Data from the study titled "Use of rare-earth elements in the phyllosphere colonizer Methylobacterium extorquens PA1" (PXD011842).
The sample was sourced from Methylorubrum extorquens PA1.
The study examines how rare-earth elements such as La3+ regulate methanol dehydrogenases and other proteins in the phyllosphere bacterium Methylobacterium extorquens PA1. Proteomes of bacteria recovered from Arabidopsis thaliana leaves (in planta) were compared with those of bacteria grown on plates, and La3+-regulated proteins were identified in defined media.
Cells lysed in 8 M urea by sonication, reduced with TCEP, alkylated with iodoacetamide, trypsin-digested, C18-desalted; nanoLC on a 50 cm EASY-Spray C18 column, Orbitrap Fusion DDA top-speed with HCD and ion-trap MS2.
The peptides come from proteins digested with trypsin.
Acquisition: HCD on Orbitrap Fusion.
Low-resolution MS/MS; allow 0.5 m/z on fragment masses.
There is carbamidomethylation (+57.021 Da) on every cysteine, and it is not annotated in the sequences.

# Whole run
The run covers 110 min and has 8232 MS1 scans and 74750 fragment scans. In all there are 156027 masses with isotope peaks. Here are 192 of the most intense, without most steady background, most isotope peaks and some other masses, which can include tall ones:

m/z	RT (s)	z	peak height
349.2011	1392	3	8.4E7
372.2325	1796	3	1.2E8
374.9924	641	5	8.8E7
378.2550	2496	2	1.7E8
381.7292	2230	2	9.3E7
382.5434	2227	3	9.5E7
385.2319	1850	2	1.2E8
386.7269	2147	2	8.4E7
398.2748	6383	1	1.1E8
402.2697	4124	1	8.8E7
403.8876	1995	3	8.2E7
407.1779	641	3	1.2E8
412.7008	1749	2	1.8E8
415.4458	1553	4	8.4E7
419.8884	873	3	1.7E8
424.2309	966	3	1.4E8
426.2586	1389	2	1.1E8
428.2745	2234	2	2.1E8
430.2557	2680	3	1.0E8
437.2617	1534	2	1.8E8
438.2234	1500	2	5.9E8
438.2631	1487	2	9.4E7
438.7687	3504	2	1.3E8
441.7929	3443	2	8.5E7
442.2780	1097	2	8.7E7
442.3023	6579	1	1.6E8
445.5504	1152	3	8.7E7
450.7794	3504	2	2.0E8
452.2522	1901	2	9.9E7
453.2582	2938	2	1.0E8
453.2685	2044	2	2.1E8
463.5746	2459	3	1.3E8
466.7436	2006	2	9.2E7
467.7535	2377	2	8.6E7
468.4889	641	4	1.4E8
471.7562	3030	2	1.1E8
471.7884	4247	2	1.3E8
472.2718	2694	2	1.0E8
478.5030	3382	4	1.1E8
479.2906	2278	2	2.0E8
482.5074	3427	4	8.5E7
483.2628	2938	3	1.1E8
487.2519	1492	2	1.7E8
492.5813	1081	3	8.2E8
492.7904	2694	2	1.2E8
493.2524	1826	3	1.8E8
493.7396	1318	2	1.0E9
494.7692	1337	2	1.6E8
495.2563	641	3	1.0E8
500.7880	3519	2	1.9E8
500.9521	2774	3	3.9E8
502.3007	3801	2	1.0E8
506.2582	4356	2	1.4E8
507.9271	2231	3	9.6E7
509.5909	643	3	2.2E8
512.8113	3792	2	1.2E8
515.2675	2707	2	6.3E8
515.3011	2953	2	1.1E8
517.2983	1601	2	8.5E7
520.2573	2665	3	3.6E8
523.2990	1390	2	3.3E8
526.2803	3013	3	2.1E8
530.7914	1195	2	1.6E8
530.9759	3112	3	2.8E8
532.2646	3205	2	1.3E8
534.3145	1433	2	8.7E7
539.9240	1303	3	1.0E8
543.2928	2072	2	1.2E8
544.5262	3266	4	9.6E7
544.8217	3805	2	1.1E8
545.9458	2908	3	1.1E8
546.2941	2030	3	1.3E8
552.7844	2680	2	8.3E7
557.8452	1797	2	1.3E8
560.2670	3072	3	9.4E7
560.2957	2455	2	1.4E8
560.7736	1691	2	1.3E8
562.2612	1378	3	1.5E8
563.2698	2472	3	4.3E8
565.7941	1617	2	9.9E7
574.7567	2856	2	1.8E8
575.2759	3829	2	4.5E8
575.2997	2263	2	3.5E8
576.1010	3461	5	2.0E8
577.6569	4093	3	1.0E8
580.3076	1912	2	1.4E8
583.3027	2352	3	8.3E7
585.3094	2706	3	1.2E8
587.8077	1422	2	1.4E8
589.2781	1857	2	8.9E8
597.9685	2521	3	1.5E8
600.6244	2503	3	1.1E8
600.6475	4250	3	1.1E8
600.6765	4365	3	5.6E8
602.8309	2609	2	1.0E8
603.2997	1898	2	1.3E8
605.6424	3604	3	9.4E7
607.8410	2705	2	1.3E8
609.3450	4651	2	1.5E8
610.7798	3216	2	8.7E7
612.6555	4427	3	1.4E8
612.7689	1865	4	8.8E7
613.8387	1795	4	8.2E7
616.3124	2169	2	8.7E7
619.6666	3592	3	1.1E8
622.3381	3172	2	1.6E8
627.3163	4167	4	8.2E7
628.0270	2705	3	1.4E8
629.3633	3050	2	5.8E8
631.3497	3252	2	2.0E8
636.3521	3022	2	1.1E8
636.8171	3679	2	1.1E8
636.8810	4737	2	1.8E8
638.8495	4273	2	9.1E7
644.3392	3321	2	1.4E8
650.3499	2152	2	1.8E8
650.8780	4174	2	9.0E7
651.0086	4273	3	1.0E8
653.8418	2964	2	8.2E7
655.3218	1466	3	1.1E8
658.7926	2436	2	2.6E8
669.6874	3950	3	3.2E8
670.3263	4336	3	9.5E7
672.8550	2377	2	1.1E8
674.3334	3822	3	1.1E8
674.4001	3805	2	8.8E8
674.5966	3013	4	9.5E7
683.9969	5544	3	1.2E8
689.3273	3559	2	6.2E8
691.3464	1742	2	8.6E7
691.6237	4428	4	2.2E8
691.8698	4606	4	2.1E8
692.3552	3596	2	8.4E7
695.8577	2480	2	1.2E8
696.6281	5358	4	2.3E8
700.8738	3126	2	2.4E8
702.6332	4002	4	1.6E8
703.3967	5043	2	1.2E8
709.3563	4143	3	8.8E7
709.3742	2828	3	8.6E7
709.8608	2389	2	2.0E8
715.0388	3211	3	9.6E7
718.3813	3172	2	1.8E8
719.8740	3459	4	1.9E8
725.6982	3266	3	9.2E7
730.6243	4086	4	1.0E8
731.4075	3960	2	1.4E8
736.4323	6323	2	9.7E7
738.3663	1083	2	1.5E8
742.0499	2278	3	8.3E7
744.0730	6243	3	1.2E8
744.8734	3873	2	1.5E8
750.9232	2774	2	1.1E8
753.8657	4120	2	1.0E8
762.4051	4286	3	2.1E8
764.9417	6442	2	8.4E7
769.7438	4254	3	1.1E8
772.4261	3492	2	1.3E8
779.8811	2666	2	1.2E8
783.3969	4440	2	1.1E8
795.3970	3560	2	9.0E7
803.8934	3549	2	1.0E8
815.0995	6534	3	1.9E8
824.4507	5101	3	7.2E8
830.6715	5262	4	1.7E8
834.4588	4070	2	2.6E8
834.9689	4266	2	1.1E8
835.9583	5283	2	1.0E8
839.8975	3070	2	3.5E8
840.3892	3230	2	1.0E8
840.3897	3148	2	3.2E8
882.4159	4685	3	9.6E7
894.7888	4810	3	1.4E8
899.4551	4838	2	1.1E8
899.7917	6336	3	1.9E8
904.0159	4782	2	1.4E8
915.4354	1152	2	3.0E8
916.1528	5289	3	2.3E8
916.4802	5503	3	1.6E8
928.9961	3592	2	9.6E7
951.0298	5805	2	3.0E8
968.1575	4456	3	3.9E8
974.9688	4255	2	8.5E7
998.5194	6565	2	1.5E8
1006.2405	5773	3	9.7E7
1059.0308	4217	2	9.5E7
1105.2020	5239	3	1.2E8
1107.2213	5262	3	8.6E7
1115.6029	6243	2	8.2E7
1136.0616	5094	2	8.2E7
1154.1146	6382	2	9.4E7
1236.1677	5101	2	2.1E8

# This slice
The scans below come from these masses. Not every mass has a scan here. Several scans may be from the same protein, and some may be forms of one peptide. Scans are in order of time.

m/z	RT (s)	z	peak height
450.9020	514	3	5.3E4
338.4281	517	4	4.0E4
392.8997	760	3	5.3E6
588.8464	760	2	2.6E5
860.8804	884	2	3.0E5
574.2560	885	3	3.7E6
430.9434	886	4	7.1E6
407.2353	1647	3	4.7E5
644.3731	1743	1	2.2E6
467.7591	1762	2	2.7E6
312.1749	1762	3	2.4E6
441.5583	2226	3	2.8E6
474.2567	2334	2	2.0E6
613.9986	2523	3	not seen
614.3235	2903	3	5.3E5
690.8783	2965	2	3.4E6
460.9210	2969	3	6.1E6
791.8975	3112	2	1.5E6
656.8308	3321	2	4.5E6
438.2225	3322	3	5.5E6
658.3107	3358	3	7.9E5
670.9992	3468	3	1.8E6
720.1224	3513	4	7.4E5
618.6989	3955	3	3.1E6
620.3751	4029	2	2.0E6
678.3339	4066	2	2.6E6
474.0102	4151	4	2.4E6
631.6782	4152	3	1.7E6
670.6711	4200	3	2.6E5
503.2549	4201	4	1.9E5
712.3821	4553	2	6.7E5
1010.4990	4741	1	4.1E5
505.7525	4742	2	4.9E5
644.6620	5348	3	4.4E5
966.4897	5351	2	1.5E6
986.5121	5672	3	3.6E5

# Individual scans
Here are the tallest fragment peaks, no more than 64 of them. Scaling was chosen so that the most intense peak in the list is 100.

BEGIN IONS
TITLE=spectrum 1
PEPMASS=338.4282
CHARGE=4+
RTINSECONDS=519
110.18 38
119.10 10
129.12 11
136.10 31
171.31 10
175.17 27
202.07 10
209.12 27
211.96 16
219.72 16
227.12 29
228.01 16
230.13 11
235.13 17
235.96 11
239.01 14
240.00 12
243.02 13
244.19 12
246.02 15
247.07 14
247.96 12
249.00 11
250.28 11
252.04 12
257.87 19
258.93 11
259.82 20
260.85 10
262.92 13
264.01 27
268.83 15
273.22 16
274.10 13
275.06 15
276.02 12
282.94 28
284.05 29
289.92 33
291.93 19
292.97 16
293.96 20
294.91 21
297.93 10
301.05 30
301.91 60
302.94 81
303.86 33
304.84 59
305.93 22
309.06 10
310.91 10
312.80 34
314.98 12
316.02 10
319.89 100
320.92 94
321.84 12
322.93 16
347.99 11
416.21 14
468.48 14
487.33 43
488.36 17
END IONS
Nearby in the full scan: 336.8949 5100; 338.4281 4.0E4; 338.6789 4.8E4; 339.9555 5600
Peptide call: YHPEEAHALKR - confident, 99%
Protein: HAD-IA family hydrolase (KEC54_04960, A0AAX3WHA3, Methylorubrum extorquens)
Assigned peaks: 110.18 -> imm H, 136.10 -> imm Y, 175.17 -> y(1), 301.05 -> b(2), 302.94 -> y(2), 312.80 -> y(5)(2+), 416.21 -> y(3), 487.33 -> y(4), 488.36 -> y(4) 13C

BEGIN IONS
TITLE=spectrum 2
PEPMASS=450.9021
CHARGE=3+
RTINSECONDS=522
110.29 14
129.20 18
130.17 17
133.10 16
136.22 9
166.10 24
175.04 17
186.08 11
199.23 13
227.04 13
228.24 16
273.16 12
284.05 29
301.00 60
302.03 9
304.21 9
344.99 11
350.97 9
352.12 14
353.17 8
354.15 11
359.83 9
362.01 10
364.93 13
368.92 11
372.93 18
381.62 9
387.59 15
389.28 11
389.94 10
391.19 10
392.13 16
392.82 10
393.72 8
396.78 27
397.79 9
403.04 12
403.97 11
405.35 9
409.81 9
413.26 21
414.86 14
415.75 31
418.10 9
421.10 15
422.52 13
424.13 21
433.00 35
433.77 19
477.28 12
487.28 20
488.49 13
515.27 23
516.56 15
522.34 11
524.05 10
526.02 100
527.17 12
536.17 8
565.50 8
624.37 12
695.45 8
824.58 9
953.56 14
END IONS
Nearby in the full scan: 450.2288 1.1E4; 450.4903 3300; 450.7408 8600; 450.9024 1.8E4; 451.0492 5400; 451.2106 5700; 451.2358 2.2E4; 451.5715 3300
The same neutral mass as scan 1, in a different charge state and at about the same time. Shared peaks include that scan's b(2), y(1) and y(4).
Peptide call: YHPEEAHALKR - confident, 99%
Protein: HAD-IA family hydrolase (KEC54_04960, A0AAX3WHA3, Methylorubrum extorquens)
Assigned peaks: 175.04 -> y(1), 273.16 -> a(2), 301.00 -> b(2), 433.00 -> b(7)(2+), 477.28 -> y(8)(2+), 487.28 -> y(4), 526.02 -> y(9)(2+), 624.37 -> y(5), 695.45 -> y(6), 824.58 -> y(7), 953.56 -> y(8)

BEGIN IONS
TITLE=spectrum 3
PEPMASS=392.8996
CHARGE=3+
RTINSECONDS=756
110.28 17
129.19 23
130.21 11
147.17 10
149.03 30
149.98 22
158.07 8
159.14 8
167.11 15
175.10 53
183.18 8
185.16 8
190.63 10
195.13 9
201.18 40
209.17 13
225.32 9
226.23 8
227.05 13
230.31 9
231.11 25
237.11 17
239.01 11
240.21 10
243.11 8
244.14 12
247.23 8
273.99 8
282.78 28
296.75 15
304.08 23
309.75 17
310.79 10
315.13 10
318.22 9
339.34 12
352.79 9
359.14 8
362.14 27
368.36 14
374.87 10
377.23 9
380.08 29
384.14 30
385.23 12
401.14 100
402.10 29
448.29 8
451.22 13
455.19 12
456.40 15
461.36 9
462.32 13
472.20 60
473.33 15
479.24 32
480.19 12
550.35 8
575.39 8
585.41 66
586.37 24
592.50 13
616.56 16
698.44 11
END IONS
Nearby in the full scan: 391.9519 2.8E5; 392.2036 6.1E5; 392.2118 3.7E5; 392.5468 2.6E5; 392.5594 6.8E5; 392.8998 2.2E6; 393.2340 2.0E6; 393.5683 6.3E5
Peptide call: NKHVLLAPER - confident, 99%
Protein: Pyrroloquinoline-quinone synthase (pqqCD, A0A2N9ATT5, Methylorubrum extorquens)
Assigned peaks: 158.07 -> y(1)-NH3, 175.10 -> y(1), 190.63 -> b(3)(2+), 201.18 -> y(3)(2+), 243.11 -> b(2), 296.75 -> b(5)(2+), 304.08 -> y(2), 362.14 -> b(3)-H2O, 384.14 -> y(3)-NH3, 401.14 -> y(3), 402.10 -> y(3) 13C, 455.19 -> y(4)-NH3, 472.20 -> y(4), 473.33 -> y(4) 13C, 479.24 -> b(4), 480.19 -> b(4) 13C, 585.41 -> y(5), 586.37 -> y(5) 13C, 698.44 -> y(6)

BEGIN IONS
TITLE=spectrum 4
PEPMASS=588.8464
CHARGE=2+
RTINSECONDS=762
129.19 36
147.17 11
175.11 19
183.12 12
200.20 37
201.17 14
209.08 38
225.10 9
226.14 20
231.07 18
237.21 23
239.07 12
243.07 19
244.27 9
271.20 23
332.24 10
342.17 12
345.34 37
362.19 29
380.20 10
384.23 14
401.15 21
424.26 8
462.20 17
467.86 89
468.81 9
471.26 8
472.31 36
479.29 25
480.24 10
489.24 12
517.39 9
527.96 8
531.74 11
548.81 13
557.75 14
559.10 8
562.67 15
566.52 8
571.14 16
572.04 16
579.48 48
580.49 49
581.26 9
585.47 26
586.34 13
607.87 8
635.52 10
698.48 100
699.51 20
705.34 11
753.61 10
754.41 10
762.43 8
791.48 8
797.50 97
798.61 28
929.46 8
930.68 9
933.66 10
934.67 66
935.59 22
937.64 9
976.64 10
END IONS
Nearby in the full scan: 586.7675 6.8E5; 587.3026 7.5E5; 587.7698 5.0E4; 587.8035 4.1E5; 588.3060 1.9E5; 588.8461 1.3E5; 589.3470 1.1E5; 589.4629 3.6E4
The same neutral mass as scan 3, at another charge and at about the same time. Recurring here: that scan's b(2), b(4), y(1), y(3), y(4), y(5) and y(6).
Peptide call: NKHVLLAPER - confident, 99%
Protein: Pyrroloquinoline-quinone synthase (pqqCD, A0A2N9ATT5, Methylorubrum extorquens)
Assigned peaks: 175.11 -> y(1), 225.10 -> b(2)-H2O, 226.14 -> b(2)-NH3, 243.07 -> b(2), 362.19 -> b(3)-H2O, 380.20 -> b(3), 384.23 -> y(3)-NH3, 401.15 -> y(3), 462.20 -> b(4)-NH3, 467.86 -> y(8)(2+), 472.31 -> y(4), 479.29 -> b(4), 480.24 -> b(4) 13C, 579.48 -> precursor-H2O(2+), 585.47 -> y(5), 586.34 -> y(5) 13C, 698.48 -> y(6), 699.51 -> y(6) 13C, 705.34 -> b(6), 797.50 -> y(7), 798.61 -> y(7) 13C, 934.67 -> y(8), 935.59 -> y(8) 13C

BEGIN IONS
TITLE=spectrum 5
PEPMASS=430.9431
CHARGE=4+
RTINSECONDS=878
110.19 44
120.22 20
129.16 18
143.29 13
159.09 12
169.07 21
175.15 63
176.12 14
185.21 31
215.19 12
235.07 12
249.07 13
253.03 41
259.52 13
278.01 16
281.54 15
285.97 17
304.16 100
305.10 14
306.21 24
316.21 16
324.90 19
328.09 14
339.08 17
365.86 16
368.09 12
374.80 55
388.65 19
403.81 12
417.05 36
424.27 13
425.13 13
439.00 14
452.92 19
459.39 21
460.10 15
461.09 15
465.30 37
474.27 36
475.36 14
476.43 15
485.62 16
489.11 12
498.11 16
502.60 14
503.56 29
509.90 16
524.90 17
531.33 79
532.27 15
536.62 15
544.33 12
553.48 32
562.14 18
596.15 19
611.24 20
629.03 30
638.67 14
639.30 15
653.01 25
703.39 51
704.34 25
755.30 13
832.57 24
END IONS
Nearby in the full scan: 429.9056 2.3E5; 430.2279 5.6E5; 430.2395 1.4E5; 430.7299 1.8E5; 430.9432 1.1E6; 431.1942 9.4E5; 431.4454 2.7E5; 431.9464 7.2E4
Peptide call: IVDHDGDHEGDGGIER - confident, 99%
Protein: Pyrroloquinoline-quinone synthase (pqqCD, A0A2N9ATT5, Methylorubrum extorquens)
Assigned peaks: 110.19 -> imm H, 175.15 -> y(1), 185.21 -> a(2), 304.16 -> y(2), 417.05 -> y(8)(2+), 465.30 -> b(4), 474.27 -> y(4), 475.36 -> y(4) 13C, 509.90 -> b(9)(2+), 531.33 -> y(5), 532.27 -> y(5) 13C, 629.03 -> y(12)(2+), 653.01 -> b(13)(2+), 703.39 -> y(7), 704.34 -> y(7) 13C, 755.30 -> y(14)(2+)

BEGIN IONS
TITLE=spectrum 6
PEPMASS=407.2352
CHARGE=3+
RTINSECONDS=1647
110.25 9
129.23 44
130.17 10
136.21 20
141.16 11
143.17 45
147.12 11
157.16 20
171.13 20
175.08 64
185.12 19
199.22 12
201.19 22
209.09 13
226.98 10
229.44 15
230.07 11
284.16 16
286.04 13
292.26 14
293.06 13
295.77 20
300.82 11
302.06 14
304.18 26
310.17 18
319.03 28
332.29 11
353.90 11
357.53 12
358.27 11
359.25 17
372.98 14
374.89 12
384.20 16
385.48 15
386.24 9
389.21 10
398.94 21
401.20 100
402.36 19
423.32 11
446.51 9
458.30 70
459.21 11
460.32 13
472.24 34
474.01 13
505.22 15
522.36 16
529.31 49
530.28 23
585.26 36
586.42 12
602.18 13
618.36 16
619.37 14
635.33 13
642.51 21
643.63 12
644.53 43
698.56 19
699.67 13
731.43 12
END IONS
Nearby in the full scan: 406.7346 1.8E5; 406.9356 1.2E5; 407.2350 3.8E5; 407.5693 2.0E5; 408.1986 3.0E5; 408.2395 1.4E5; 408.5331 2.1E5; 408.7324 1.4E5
Relative to scan 4, this peptide measures about 43.01 Da heavier. Recurring here: scan 4's y(1), y(3), y(4) and y(5). Shifted by that mass: that scan's b(4) to 522.36.
Peptide call: NK[+43.0058]HVLLAPER - leaning, 75% or [+43.0058]-NKHVLLAPER - doubtful, 10%
Protein: Pyrroloquinoline-quinone synthase (pqqCD, A0A2N9ATT5, Methylorubrum extorquens)
Assigned peaks, taking the likeliest candidate: 175.08 -> y(1), 304.18 -> y(2), 374.89 -> b(6)(2+), 384.20 -> y(3)-NH3, 401.20 -> y(3), 402.36 -> y(3) 13C, 472.24 -> y(4), 505.22 -> b(4)-NH3, 522.36 -> b(4), 585.26 -> y(5), 586.42 -> y(5) 13C, 635.33 -> b(5)

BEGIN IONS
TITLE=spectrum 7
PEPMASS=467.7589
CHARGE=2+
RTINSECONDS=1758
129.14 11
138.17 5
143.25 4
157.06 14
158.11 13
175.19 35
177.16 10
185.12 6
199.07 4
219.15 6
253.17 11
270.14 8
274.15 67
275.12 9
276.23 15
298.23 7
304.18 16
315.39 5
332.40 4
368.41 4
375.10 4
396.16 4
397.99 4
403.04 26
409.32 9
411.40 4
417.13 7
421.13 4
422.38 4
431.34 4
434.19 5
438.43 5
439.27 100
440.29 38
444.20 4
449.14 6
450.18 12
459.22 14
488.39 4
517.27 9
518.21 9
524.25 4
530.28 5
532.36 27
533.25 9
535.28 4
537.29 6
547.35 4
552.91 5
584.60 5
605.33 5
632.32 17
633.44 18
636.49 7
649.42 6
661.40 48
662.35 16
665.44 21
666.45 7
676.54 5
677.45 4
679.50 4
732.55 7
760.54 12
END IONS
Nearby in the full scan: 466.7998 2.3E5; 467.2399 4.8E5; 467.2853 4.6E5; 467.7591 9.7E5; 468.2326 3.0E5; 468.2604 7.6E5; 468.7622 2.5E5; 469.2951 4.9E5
Peptide call: LRFDEVR - confident, 99%
Protein: Pyrroloquinoline-quinone synthase (pqqCD, A0A2N9ATT5, Methylorubrum extorquens)
Assigned peaks: 157.06 -> y(1)-H2O, 175.19 -> y(1), 253.17 -> b(2)-NH3, 270.14 -> b(2), 274.15 -> y(2), 518.21 -> y(4), 532.36 -> b(4), 533.25 -> b(4) 13C, 633.44 -> a(5), 661.40 -> b(5), 662.35 -> b(5) 13C, 665.44 -> y(5), 666.45 -> y(5) 13C, 760.54 -> b(6)

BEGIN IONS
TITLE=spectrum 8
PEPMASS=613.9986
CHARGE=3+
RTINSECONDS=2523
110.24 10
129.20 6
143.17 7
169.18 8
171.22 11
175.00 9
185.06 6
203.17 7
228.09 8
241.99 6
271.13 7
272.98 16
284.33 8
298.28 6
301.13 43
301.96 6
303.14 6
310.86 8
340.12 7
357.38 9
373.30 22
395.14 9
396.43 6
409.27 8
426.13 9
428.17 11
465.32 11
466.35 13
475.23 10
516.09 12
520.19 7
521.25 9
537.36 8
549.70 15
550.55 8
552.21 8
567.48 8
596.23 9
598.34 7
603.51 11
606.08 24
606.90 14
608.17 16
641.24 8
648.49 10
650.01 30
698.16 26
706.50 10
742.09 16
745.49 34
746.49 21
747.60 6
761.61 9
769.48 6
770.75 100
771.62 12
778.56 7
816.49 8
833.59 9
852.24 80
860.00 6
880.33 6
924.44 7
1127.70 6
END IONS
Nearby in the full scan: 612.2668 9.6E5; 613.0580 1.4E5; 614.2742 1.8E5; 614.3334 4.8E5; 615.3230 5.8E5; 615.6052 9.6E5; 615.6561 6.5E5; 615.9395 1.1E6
Peptide call: HYGALAESGGLSLRPGVR - leaning, 80%
Protein: HAD-IA family hydrolase (KEC54_04960, A0AAX3WHA3, Methylorubrum extorquens), if the peptide is right
Assigned peaks: 175.00 -> y(1), 272.98 -> a(2), 301.13 -> b(2), 340.12 -> b(3)-H2O, 428.17 -> y(4), 549.70 -> y(11)(2+), 608.17 -> precursor-H2O(3+), 650.01 -> y(13)(2+), 706.50 -> y(14)(2+), 742.09 -> y(15)(2+) or b(7), 761.61 -> y(16)-H2O(2+), 770.75 -> y(16)(2+), 833.59 -> b(17)(2+), 852.24 -> y(17)(2+)

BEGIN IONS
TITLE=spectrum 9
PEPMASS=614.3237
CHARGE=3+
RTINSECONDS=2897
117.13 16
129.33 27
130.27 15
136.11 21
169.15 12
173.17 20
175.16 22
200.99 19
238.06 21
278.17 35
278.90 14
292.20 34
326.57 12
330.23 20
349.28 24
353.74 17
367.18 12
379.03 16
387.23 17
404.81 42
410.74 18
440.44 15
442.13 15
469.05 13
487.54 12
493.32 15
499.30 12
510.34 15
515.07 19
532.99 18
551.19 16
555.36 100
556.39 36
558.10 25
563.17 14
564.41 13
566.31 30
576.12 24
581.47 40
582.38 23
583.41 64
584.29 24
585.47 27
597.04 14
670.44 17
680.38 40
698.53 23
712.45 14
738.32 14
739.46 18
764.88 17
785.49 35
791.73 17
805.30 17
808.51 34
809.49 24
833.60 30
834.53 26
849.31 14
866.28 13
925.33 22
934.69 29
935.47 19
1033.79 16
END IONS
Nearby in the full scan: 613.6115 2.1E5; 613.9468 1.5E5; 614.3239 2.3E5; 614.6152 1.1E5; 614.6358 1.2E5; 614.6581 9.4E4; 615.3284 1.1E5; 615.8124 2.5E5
Peptide call: TAHAEAVQVTYDPALVR - confident, 99%
Protein: Peptide methionine sulfoxide reductase MsrA (msrA, A0AAX3WMP5, Methylorubrum extorquens)
Assigned peaks: 136.11 -> imm Y, 173.17 -> b(2), 175.16 -> y(1), 278.17 -> y(5)(2+), 292.20 -> b(3)-H2O, 387.23 -> y(3), 404.81 -> b(8)(2+), 440.44 -> y(4)-H2O, 510.34 -> b(5), 555.36 -> y(5), 556.39 -> y(5) 13C, 581.47 -> b(6) or y(10)(2+), 670.44 -> y(6), 680.38 -> b(7), 808.51 -> b(8), 833.60 -> y(7), 934.69 -> y(8), 1033.79 -> y(9)

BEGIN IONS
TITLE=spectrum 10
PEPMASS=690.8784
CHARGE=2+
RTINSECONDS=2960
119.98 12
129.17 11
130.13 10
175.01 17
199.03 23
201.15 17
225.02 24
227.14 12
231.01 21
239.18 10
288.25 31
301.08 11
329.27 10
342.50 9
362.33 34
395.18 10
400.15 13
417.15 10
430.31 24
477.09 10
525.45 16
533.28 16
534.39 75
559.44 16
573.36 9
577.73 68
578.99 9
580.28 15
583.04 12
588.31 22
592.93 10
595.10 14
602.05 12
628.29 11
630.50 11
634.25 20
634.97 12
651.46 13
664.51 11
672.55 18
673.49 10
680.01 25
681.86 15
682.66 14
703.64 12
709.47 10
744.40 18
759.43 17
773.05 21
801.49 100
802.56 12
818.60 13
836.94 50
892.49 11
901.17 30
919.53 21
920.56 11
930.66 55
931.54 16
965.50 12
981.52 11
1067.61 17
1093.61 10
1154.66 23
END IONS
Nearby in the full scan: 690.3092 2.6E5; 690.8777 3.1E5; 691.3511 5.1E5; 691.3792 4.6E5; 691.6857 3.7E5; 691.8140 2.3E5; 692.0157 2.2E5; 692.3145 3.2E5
Peptide call: LLSHEELEAALR - confident, 99%
Protein: Pyrroloquinoline-quinone synthase (pqqCD, A0A2N9ATT5, Methylorubrum extorquens)
Assigned peaks: 227.14 -> b(2), 288.25 -> y(2), 430.31 -> y(4), 534.39 -> y(9)(2+), 559.44 -> y(5), 577.73 -> y(10)(2+), 580.28 -> b(5), 672.55 -> y(6), 673.49 -> y(6) 13C, 681.86 -> precursor-H2O(2+), 709.47 -> b(6), 801.49 -> y(7), 802.56 -> y(7) 13C, 930.66 -> y(8), 931.54 -> y(8) 13C, 1067.61 -> y(9), 1093.61 -> b(10), 1154.66 -> y(10)

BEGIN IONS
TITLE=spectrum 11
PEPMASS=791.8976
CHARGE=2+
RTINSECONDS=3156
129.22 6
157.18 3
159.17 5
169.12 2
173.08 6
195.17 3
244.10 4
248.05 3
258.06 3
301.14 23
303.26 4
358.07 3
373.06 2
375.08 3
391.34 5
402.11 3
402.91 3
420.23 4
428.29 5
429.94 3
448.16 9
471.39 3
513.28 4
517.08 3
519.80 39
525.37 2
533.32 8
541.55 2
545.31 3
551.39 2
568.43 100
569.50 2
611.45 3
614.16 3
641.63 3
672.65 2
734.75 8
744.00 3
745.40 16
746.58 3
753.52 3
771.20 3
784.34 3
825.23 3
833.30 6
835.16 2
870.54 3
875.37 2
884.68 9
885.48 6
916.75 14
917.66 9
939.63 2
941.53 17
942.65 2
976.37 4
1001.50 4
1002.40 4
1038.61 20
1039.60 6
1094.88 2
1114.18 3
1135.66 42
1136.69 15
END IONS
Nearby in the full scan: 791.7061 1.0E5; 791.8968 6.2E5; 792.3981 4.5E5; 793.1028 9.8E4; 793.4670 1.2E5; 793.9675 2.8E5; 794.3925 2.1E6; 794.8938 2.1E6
Peptide call: TAQFPPPVPDTEQR - confident, 99%
Protein: Pyrroloquinoline-quinone synthase (pqqCD, A0A2N9ATT5, Methylorubrum extorquens)
Assigned peaks: 157.18 -> y(1)-H2O, 173.08 -> b(2), 301.14 -> b(3), 303.26 -> y(2), 420.23 -> a(4), 448.16 -> b(4), 471.39 -> y(8)(2+), 519.80 -> y(9)(2+), 533.32 -> y(4), 545.31 -> b(5), 568.43 -> y(10)(2+), 745.40 -> y(6), 746.58 -> y(6) 13C, 941.53 -> y(8), 942.65 -> y(8) 13C, 1038.61 -> y(9), 1039.60 -> y(9) 13C, 1135.66 -> y(10), 1136.69 -> y(10) 13C

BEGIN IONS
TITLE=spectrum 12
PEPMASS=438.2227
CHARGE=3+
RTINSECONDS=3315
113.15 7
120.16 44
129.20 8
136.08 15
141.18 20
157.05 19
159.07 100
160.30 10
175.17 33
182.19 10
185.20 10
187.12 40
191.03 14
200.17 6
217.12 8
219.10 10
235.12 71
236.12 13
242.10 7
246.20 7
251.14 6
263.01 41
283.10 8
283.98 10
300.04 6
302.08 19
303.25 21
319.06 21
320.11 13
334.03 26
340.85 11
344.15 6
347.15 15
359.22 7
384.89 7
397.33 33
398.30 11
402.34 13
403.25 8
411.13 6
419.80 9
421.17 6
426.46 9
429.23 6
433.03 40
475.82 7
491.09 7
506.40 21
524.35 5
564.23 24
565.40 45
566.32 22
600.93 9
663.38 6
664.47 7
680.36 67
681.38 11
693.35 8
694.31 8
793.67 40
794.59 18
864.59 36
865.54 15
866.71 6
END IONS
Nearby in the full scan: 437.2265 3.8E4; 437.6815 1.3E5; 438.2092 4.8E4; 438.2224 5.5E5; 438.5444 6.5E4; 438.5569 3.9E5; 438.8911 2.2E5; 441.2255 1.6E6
Peptide call: DADFALDYVKR - confident, 99%
Protein: Pyrroloquinoline-quinone synthase (pqqCD, A0A2N9ATT5, Methylorubrum extorquens)
Assigned peaks: 120.16 -> imm F, 136.08 -> imm Y, 159.07 -> a(2), 175.17 -> y(1), 187.12 -> b(2), 302.08 -> b(3), 303.25 -> y(2), 340.85 -> y(5)(2+), 397.33 -> y(6)(2+), 402.34 -> y(3), 421.17 -> a(4), 433.03 -> y(7)(2+), 506.40 -> y(8)(2+), 564.23 -> y(9)(2+), 565.40 -> y(4), 566.32 -> y(4) 13C, 663.38 -> y(5)-NH3, 680.36 -> y(5), 681.38 -> y(5) 13C, 793.67 -> y(6), 794.59 -> y(6) 13C, 864.59 -> y(7), 865.54 -> y(7) 13C

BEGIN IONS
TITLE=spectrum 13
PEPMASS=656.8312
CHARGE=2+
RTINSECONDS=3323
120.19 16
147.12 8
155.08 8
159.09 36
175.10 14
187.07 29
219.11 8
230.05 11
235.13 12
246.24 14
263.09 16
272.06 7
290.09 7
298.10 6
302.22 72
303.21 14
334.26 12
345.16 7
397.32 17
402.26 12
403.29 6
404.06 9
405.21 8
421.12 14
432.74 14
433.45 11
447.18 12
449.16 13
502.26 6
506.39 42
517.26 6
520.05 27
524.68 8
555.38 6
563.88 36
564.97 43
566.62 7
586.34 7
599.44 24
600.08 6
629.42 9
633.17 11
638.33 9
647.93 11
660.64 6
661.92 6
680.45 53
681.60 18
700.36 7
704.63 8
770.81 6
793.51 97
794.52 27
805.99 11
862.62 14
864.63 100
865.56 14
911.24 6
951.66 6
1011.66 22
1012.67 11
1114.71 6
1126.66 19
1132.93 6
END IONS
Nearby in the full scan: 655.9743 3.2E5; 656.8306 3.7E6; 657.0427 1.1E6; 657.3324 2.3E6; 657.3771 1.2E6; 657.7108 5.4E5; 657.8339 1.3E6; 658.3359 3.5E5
The same neutral mass as scan 12, in a different charge state and at about the same time. The peaks in common include scan 12's y(3), y(5), y(6), y(6)(2+), y(7), y(7)(2+), y(8)(2+) and y(9)(2+).
Peptide call: DADFALDYVKR - confident, 99%
Protein: Pyrroloquinoline-quinone synthase (pqqCD, A0A2N9ATT5, Methylorubrum extorquens)
Assigned peaks: 120.19 -> imm F, 159.09 -> a(2), 175.10 -> y(1), 187.07 -> b(2), 302.22 -> b(3), 397.32 -> y(6)(2+), 402.26 -> y(3), 421.12 -> a(4), 432.74 -> y(7)(2+), 449.16 -> b(4), 502.26 -> b(5)-H2O, 506.39 -> y(8)(2+), 520.05 -> b(5), 563.88 -> y(9)(2+), 599.44 -> y(10)(2+), 633.17 -> b(6), 647.93 -> precursor-H2O(2+), 680.45 -> y(5), 681.60 -> y(5) 13C, 793.51 -> y(6), 794.52 -> y(6) 13C, 864.63 -> y(7), 865.56 -> y(7) 13C, 911.24 -> b(8), 1011.66 -> y(8), 1012.67 -> y(8) 13C, 1126.66 -> y(9)

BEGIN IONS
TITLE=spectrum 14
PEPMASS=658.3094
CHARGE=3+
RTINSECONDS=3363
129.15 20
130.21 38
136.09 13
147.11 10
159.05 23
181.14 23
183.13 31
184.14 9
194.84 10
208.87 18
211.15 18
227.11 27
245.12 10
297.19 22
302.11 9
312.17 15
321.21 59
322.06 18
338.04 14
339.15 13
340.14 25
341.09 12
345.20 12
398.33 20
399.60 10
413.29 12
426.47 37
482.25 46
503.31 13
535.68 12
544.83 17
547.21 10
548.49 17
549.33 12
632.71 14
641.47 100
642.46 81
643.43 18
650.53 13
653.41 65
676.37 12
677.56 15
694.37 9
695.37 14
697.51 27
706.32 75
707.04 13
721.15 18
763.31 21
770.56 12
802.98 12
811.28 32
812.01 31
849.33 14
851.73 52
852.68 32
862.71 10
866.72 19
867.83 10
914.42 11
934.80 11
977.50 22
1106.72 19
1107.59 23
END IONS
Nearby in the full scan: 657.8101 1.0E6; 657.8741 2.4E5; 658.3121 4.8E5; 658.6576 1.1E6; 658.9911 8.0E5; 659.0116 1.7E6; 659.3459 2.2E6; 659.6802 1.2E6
Peptide call: no reliable match

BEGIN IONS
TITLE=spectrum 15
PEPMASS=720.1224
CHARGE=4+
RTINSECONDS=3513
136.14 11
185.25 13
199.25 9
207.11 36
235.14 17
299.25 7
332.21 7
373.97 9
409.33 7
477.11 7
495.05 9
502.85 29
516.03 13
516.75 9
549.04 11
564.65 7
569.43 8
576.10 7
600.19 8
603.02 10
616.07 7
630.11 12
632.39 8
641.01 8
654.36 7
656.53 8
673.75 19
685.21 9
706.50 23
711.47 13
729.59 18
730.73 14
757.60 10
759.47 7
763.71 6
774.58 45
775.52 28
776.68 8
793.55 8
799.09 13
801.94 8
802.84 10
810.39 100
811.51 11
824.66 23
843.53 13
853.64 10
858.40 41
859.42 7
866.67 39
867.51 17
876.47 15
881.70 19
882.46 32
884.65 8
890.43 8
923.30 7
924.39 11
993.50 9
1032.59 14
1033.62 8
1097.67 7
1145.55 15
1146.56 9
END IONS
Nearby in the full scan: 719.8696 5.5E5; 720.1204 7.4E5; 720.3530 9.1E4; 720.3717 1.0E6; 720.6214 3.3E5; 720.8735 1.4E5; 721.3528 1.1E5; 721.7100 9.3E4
Peptide call: not identified

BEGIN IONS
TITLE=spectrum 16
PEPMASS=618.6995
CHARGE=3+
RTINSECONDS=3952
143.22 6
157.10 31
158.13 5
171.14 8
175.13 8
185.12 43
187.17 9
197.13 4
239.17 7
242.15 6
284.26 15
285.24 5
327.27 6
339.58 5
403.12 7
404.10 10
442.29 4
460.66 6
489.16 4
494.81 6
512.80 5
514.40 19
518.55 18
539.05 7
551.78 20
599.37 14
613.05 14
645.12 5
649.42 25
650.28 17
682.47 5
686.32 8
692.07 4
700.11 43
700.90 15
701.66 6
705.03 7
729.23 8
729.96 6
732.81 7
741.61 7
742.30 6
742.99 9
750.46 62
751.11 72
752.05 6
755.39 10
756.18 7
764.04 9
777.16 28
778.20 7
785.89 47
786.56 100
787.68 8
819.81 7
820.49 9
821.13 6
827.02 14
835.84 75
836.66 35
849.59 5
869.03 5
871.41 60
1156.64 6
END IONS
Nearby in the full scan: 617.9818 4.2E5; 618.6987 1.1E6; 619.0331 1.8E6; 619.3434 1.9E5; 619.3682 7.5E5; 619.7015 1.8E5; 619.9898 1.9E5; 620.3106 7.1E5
Peptide call: LAVATTTSRPNIDLLLR - confident, 99%
Protein: HAD-IA family hydrolase (KEC54_04960, A0AAX3WHA3, Methylorubrum extorquens)
Assigned peaks: 157.10 -> a(2) or y(1)-H2O, 175.13 -> y(1), 185.12 -> b(2), 284.26 -> b(3), 327.27 -> a(4), 514.40 -> y(4), 518.55 -> y(14)-H2O(3+), 613.05 -> precursor-H2O(3+), 649.42 -> y(11)(2+), 700.11 -> y(12)(2+), 750.46 -> y(13)(2+), 777.16 -> y(14)-H2O(2+), 785.89 -> y(14)(2+), 835.84 -> y(15)(2+), 871.41 -> y(16)(2+)

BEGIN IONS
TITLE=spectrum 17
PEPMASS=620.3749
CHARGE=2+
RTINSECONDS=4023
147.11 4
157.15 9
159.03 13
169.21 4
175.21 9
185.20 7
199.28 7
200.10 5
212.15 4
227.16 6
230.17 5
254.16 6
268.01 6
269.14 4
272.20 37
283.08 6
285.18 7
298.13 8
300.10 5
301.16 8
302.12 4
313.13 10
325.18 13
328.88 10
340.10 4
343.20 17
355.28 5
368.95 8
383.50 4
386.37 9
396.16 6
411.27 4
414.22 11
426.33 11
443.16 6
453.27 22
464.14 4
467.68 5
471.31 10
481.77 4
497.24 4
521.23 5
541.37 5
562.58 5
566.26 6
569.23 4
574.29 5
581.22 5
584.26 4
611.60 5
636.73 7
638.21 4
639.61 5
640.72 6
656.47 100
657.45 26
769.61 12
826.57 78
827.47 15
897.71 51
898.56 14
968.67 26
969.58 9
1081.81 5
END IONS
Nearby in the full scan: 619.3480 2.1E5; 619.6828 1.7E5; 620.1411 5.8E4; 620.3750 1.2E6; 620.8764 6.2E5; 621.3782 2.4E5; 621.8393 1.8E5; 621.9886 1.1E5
Peptide call: SALAAGLPVLATR - confident, 99%
Protein: HAD-IA family hydrolase (KEC54_04960, A0AAX3WHA3, Methylorubrum extorquens)
Assigned peaks: 157.15 -> y(1)-H2O, 159.03 -> b(2), 175.21 -> y(1), 254.16 -> b(3)-H2O, 272.20 -> b(3), 325.18 -> b(4)-H2O, 328.88 -> y(6)(2+), 343.20 -> b(4), 386.37 -> a(5), 414.22 -> b(5), 453.27 -> b(6)-H2O, 471.31 -> b(6), 584.26 -> b(7), 611.60 -> precursor-H2O(2+), 656.47 -> y(6), 657.45 -> y(6) 13C, 769.61 -> y(7), 826.57 -> y(8), 827.47 -> y(8) 13C, 897.71 -> y(9), 898.56 -> y(9) 13C, 968.67 -> y(10), 969.58 -> y(10) 13C, 1081.81 -> y(11)

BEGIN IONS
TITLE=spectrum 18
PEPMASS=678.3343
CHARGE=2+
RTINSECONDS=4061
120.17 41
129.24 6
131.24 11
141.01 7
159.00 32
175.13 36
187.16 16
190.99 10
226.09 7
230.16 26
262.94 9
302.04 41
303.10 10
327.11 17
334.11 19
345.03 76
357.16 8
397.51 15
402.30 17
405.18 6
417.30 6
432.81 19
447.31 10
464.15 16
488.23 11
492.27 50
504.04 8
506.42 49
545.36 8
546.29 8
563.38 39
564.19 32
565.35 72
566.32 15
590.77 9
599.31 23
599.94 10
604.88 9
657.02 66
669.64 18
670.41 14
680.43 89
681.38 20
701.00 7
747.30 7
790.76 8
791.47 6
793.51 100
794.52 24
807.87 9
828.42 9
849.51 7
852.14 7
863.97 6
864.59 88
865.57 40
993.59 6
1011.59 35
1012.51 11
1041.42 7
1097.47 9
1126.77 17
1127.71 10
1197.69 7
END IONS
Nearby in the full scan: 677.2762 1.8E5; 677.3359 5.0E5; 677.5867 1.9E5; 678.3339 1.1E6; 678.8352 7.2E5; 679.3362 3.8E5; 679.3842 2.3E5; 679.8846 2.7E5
Compared with scan 13, this peptide measures about 43.01 Da heavier. The peaks in common include scan 13's y(6), y(6)(2+), y(7), y(7)(2+), y(8), y(8)(2+), y(9) and y(10)(2+). Moved by the same mass: that scan's b(2) to 230.16, b(3) to 345.03, b(4) to 492.27, b(5) to 563.38.
Peptide call: [+43.0058]-DADFALDYVKR - fairly confident, 85%
Protein: Pyrroloquinoline-quinone synthase (pqqCD, A0A2N9ATT5, Methylorubrum extorquens)
Assigned peaks: 120.17 -> imm F, 159.00 -> b(1), 175.13 -> y(1), 230.16 -> b(2), 327.11 -> b(3)-H2O, 345.03 -> b(3), 397.51 -> y(6)(2+), 402.30 -> y(3), 432.81 -> y(7)(2+), 464.15 -> a(4), 492.27 -> b(4), 506.42 -> y(8)(2+), 545.36 -> b(5)-H2O, 546.29 -> b(5)-NH3, 563.38 -> b(5), 565.35 -> y(4), 566.32 -> y(4) 13C, 599.31 -> y(10)(2+), 669.64 -> precursor-H2O(2+), 680.43 -> y(5), 681.38 -> y(5) 13C, 791.47 -> b(7), 793.51 -> y(6), 794.52 -> y(6) 13C, 864.59 -> y(7), 865.57 -> y(7) 13C, 993.59 -> y(8)-H2O, 1011.59 -> y(8), 1012.51 -> y(8) 13C, 1126.77 -> y(9), 1127.71 -> y(9) 13C, 1197.69 -> y(10)

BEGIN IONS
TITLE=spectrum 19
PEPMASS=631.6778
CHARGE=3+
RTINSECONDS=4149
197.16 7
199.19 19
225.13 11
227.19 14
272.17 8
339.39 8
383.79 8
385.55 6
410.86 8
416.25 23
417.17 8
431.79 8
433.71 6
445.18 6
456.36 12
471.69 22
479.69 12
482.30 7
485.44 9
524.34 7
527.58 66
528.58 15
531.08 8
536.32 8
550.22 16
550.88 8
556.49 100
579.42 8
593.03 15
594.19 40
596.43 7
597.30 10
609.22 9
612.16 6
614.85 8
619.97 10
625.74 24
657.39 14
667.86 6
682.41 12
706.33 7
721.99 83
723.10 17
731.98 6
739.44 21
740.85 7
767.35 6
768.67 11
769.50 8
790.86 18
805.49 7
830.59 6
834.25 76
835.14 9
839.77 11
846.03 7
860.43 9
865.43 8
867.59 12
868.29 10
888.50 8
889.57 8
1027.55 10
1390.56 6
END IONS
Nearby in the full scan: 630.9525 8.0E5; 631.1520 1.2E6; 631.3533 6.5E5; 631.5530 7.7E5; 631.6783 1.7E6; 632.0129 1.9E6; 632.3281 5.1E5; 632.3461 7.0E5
Relative to scan 10, this peptide measures about 512.27 Da heavier. The peaks in common include scan 10's b(2). Shifted by that mass, divided by the ion's charge: scan 10's y(9)(2+) to 790.86 (y(14)(2+) here), y(10)(2+) to 834.25 (y(15)(2+) here).
Peptide call: LLSHEELEAALRDIGAR - confident, 99%
Protein: Pyrroloquinoline-quinone synthase (pqqCD, A0A2N9ATT5, Methylorubrum extorquens)
Assigned peaks: 199.19 -> a(2), 227.19 -> b(2), 416.25 -> y(4), 417.17 -> y(4) 13C, 471.69 -> y(9)(2+), 527.58 -> y(14)(3+), 531.08 -> y(5) or b(14)(3+), 536.32 -> y(10)(2+), 550.22 -> b(15)(3+), 556.49 -> y(15)(3+), 593.03 -> y(11)(2+), 594.19 -> y(16)(3+), 625.74 -> precursor-H2O(3+), 657.39 -> y(12)(2+), 721.99 -> y(13)(2+), 739.44 -> b(13)(2+), 790.86 -> y(14)(2+), 834.25 -> y(15)(2+), 860.43 -> b(16)(2+)

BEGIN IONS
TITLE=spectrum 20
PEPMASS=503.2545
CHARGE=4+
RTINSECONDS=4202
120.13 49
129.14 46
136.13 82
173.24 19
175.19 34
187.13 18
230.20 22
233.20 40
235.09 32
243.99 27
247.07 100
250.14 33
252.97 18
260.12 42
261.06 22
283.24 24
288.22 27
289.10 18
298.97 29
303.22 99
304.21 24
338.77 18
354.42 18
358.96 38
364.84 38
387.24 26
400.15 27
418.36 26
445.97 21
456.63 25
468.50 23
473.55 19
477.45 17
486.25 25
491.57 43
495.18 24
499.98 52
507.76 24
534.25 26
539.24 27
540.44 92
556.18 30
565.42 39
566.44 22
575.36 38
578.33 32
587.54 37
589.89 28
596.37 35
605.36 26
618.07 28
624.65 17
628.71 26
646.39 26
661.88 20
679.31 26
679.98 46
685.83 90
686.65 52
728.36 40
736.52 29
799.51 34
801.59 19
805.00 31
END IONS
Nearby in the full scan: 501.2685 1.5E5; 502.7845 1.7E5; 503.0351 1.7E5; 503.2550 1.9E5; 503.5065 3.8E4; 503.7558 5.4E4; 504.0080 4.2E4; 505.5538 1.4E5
Peptide call: NYDFITKDTLAYFDKR - confident, 99%
Protein: Pyrroloquinoline-quinone synthase (pqqCD, A0A2N9ATT5, Methylorubrum extorquens)
Assigned peaks: 120.13 -> imm F, 136.13 -> imm Y, 175.19 -> y(1), 250.14 -> a(2), 283.24 -> y(4)(2+), 303.22 -> y(2), 338.77 -> y(8)(3+), 418.36 -> y(3), 507.76 -> y(8)(2+), 540.44 -> b(4) or y(13)(3+), 565.42 -> y(4), 679.31 -> y(11)(2+), 728.36 -> y(5), 799.51 -> y(6)

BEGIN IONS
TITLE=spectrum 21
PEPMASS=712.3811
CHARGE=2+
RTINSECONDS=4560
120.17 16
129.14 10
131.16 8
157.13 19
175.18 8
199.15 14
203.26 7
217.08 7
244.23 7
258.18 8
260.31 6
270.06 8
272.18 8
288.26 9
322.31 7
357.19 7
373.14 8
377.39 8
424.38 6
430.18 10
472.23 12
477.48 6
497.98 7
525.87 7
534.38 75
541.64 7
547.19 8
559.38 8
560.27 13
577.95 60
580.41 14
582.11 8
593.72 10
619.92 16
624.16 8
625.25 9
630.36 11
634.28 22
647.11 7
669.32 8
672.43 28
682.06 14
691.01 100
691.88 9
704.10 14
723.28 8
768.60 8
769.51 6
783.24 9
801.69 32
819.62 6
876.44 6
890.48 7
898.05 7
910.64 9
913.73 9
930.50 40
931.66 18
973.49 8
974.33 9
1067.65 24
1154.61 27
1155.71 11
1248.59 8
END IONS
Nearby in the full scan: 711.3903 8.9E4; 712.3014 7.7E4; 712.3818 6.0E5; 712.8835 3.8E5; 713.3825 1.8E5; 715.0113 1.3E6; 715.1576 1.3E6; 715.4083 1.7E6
Compared with scan 10, the neutral mass is about 43.01 Da heavier. The peaks in common include that scan's y(5), y(6), y(7), y(8), y(9), y(9)(2+), y(10) and y(10)(2+). Shifted by that mass: scan 10's b(2) to 270.06.
Peptide call: [+43.0058]-LLSHEELEAALR - fairly confident, 85%
Protein: Pyrroloquinoline-quinone synthase (pqqCD, A0A2N9ATT5, Methylorubrum extorquens)
Assigned peaks: 129.14 -> a(1), 157.13 -> b(1), 175.18 -> y(1), 270.06 -> b(2), 288.26 -> y(2), 357.19 -> b(3), 430.18 -> y(4), 534.38 -> y(9)(2+), 559.38 -> y(5), 577.95 -> y(10)(2+), 634.28 -> y(11)(2+), 672.43 -> y(6), 801.69 -> y(7), 930.50 -> y(8), 931.66 -> y(8) 13C, 1067.65 -> y(9), 1154.61 -> y(10), 1155.71 -> y(10) 13C

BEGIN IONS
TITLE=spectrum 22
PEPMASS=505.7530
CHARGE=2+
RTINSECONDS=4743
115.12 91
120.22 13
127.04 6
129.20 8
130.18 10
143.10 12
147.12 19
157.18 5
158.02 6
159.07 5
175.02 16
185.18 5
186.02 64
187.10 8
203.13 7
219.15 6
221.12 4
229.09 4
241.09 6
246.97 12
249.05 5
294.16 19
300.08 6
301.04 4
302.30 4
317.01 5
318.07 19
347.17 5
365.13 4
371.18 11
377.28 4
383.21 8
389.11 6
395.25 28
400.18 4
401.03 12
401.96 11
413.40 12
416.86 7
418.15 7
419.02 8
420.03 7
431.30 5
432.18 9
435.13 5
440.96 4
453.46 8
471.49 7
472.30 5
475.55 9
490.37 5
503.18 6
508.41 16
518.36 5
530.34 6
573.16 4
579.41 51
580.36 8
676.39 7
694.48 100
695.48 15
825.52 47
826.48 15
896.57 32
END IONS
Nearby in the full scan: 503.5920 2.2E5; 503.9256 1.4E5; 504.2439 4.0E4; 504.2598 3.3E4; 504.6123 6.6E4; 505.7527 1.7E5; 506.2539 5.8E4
Peptide call: [+43.0058]-AAMDALTFK - fairly confident, 90%
Protein: Pyrroloquinoline-quinone synthase (pqqCD, A0A2N9ATT5, Methylorubrum extorquens)
Assigned peaks: 115.12 -> b(1), 120.22 -> imm F, 129.20 -> y(1)-H2O, 130.18 -> y(1)-NH3, 147.12 -> y(1), 186.02 -> b(2), 294.16 -> y(2), 377.28 -> y(3)-H2O, 395.25 -> y(3), 413.40 -> y(7)(2+), 432.18 -> b(4), 490.37 -> y(4)-H2O, 503.18 -> b(5), 508.41 -> y(4), 579.41 -> y(5), 580.36 -> y(5) 13C, 676.39 -> y(6)-H2O, 694.48 -> y(6), 695.48 -> y(6) 13C, 825.52 -> y(7), 826.48 -> y(7) 13C, 896.57 -> y(8)

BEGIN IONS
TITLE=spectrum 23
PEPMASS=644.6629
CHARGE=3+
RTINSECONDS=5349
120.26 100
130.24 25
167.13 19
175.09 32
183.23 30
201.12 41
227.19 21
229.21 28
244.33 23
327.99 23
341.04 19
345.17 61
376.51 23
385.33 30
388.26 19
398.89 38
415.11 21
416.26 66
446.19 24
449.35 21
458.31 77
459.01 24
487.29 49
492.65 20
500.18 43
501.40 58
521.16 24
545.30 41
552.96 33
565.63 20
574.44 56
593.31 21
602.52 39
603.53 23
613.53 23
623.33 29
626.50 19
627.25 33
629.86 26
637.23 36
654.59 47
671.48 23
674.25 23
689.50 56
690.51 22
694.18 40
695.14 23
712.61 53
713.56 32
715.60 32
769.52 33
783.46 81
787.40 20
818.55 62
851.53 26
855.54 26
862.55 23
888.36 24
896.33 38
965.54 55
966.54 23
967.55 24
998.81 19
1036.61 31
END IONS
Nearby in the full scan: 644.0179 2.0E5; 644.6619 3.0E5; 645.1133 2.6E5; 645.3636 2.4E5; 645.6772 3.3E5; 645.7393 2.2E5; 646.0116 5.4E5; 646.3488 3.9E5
Peptide call: LGIDPSEAIAFEDSAAGIR - confident, 99%
Protein: HAD-IA family hydrolase (KEC54_04960, A0AAX3WHA3, Methylorubrum extorquens)
Assigned peaks: 120.26 -> imm F, 175.09 -> y(1), 244.33 -> y(5)(2+), 345.17 -> y(3), 416.26 -> y(4), 487.29 -> y(5), 574.44 -> y(6), 613.53 -> b(12)-H2O(2+), 689.50 -> y(7), 690.51 -> y(7) 13C, 712.61 -> b(7), 713.56 -> b(7) 13C, 783.46 -> b(8), 818.55 -> y(8), 965.54 -> y(9), 966.54 -> y(9) 13C, 967.55 -> b(10), 1036.61 -> y(10)

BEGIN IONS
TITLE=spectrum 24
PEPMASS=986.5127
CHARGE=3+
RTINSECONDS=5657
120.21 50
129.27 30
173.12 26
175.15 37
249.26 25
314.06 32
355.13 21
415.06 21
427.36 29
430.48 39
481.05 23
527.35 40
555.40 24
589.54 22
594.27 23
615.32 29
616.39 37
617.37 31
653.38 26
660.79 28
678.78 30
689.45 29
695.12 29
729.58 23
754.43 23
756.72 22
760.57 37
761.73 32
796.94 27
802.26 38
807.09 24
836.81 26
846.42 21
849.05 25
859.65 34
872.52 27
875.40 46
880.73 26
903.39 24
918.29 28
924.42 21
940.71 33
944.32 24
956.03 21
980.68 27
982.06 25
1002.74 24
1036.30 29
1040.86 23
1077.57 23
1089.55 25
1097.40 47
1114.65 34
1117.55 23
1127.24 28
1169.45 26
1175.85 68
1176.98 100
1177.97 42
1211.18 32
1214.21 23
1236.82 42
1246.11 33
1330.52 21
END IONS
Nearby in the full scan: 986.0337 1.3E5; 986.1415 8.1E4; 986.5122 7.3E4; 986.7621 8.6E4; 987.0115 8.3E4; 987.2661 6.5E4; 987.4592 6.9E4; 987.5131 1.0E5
Peptide call: [+43.0058]-VPTVDTSNPFIARWIPTADESMVVIR - doubtful, 35%
Protein: Phosphoribulokinase (prk, A0A2N9AWS9, Methylorubrum extorquens), if the peptide is right
Assigned peaks: 120.21 -> imm F, 175.15 -> y(1), 555.40 -> b(5), 836.81 -> y(14)(2+), 872.52 -> y(15)(2+), 980.68 -> precursor-H2O(3+), 1002.74 -> y(17)(2+), 1236.82 -> b(22)(2+), 1330.52 -> y(12)

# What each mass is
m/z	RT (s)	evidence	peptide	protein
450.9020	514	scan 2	YHPEEAHALKR	HAD-IA family hydrolase (A0AAX3WHA3)
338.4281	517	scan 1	YHPEEAHALKR	HAD-IA family hydrolase (A0AAX3WHA3)
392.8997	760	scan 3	NKHVLLAPER	pqqCD
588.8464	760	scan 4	NKHVLLAPER	pqqCD
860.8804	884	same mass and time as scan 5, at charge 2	IVDHDGDHEGDGGIER	pqqCD
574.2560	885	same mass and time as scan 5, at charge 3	IVDHDGDHEGDGGIER	pqqCD
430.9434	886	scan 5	IVDHDGDHEGDGGIER	pqqCD
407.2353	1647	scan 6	NK[+43.0058]HVLLAPER (site uncertain)	pqqCD
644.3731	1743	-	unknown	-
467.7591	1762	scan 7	LRFDEVR	pqqCD
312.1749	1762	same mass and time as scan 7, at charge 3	LRFDEVR	pqqCD
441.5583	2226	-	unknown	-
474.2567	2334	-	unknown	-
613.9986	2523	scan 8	HYGALAESGGLSLRPGVR (uncertain)	HAD-IA family hydrolase (A0AAX3WHA3), if the peptide is right
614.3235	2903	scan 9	TAHAEAVQVTYDPALVR	msrA
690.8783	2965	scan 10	LLSHEELEAALR	pqqCD
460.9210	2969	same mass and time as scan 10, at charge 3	LLSHEELEAALR	pqqCD
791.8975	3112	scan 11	TAQFPPPVPDTEQR	pqqCD
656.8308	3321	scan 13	DADFALDYVKR	pqqCD
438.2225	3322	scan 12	DADFALDYVKR	pqqCD
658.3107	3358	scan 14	unknown	-
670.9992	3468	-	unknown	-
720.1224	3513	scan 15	unknown	-
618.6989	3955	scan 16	LAVATTTSRPNIDLLLR	HAD-IA family hydrolase (A0AAX3WHA3)
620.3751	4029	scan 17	SALAAGLPVLATR	HAD-IA family hydrolase (A0AAX3WHA3)
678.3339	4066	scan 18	[+43.0058]-DADFALDYVKR	pqqCD
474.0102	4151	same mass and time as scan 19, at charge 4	LLSHEELEAALRDIGAR	pqqCD
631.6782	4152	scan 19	LLSHEELEAALRDIGAR	pqqCD
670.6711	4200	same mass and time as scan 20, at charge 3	NYDFITKDTLAYFDKR	pqqCD
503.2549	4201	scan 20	NYDFITKDTLAYFDKR	pqqCD
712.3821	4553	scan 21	[+43.0058]-LLSHEELEAALR	pqqCD
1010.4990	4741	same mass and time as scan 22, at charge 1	[+43.0058]-AAMDALTFK	pqqCD
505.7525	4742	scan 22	[+43.0058]-AAMDALTFK	pqqCD
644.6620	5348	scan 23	LGIDPSEAIAFEDSAAGIR	HAD-IA family hydrolase (A0AAX3WHA3)
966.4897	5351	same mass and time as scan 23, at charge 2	LGIDPSEAIAFEDSAAGIR	HAD-IA family hydrolase (A0AAX3WHA3)
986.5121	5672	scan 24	[+43.0058]-VPTVDTSNPFIARWIPTADESMVVIR (only a guess)	prk, if the peptide is right

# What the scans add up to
- Scans 1, 2, 16, 17 and 23: 4 peptides of HAD-IA family hydrolase (KEC54_04960, A0AAX3WHA3, Methylorubrum extorquens). These scans cover residues 62-72, 114-130 and 166-197 of its 253 residues. Scan 8 may belong here too.
- Scans 3, 4, 5, 6, 7, 10, 11, 12, 13, 18, 19, 20, 21 and 22: 9 peptides of Pyrroloquinoline-quinone synthase (pqqCD, A0A2N9ATT5, Methylorubrum extorquens). These scans cover residues 2-32, 92-107, 175-190, 197-207, 217-225 and 298-314 of its 372 residues.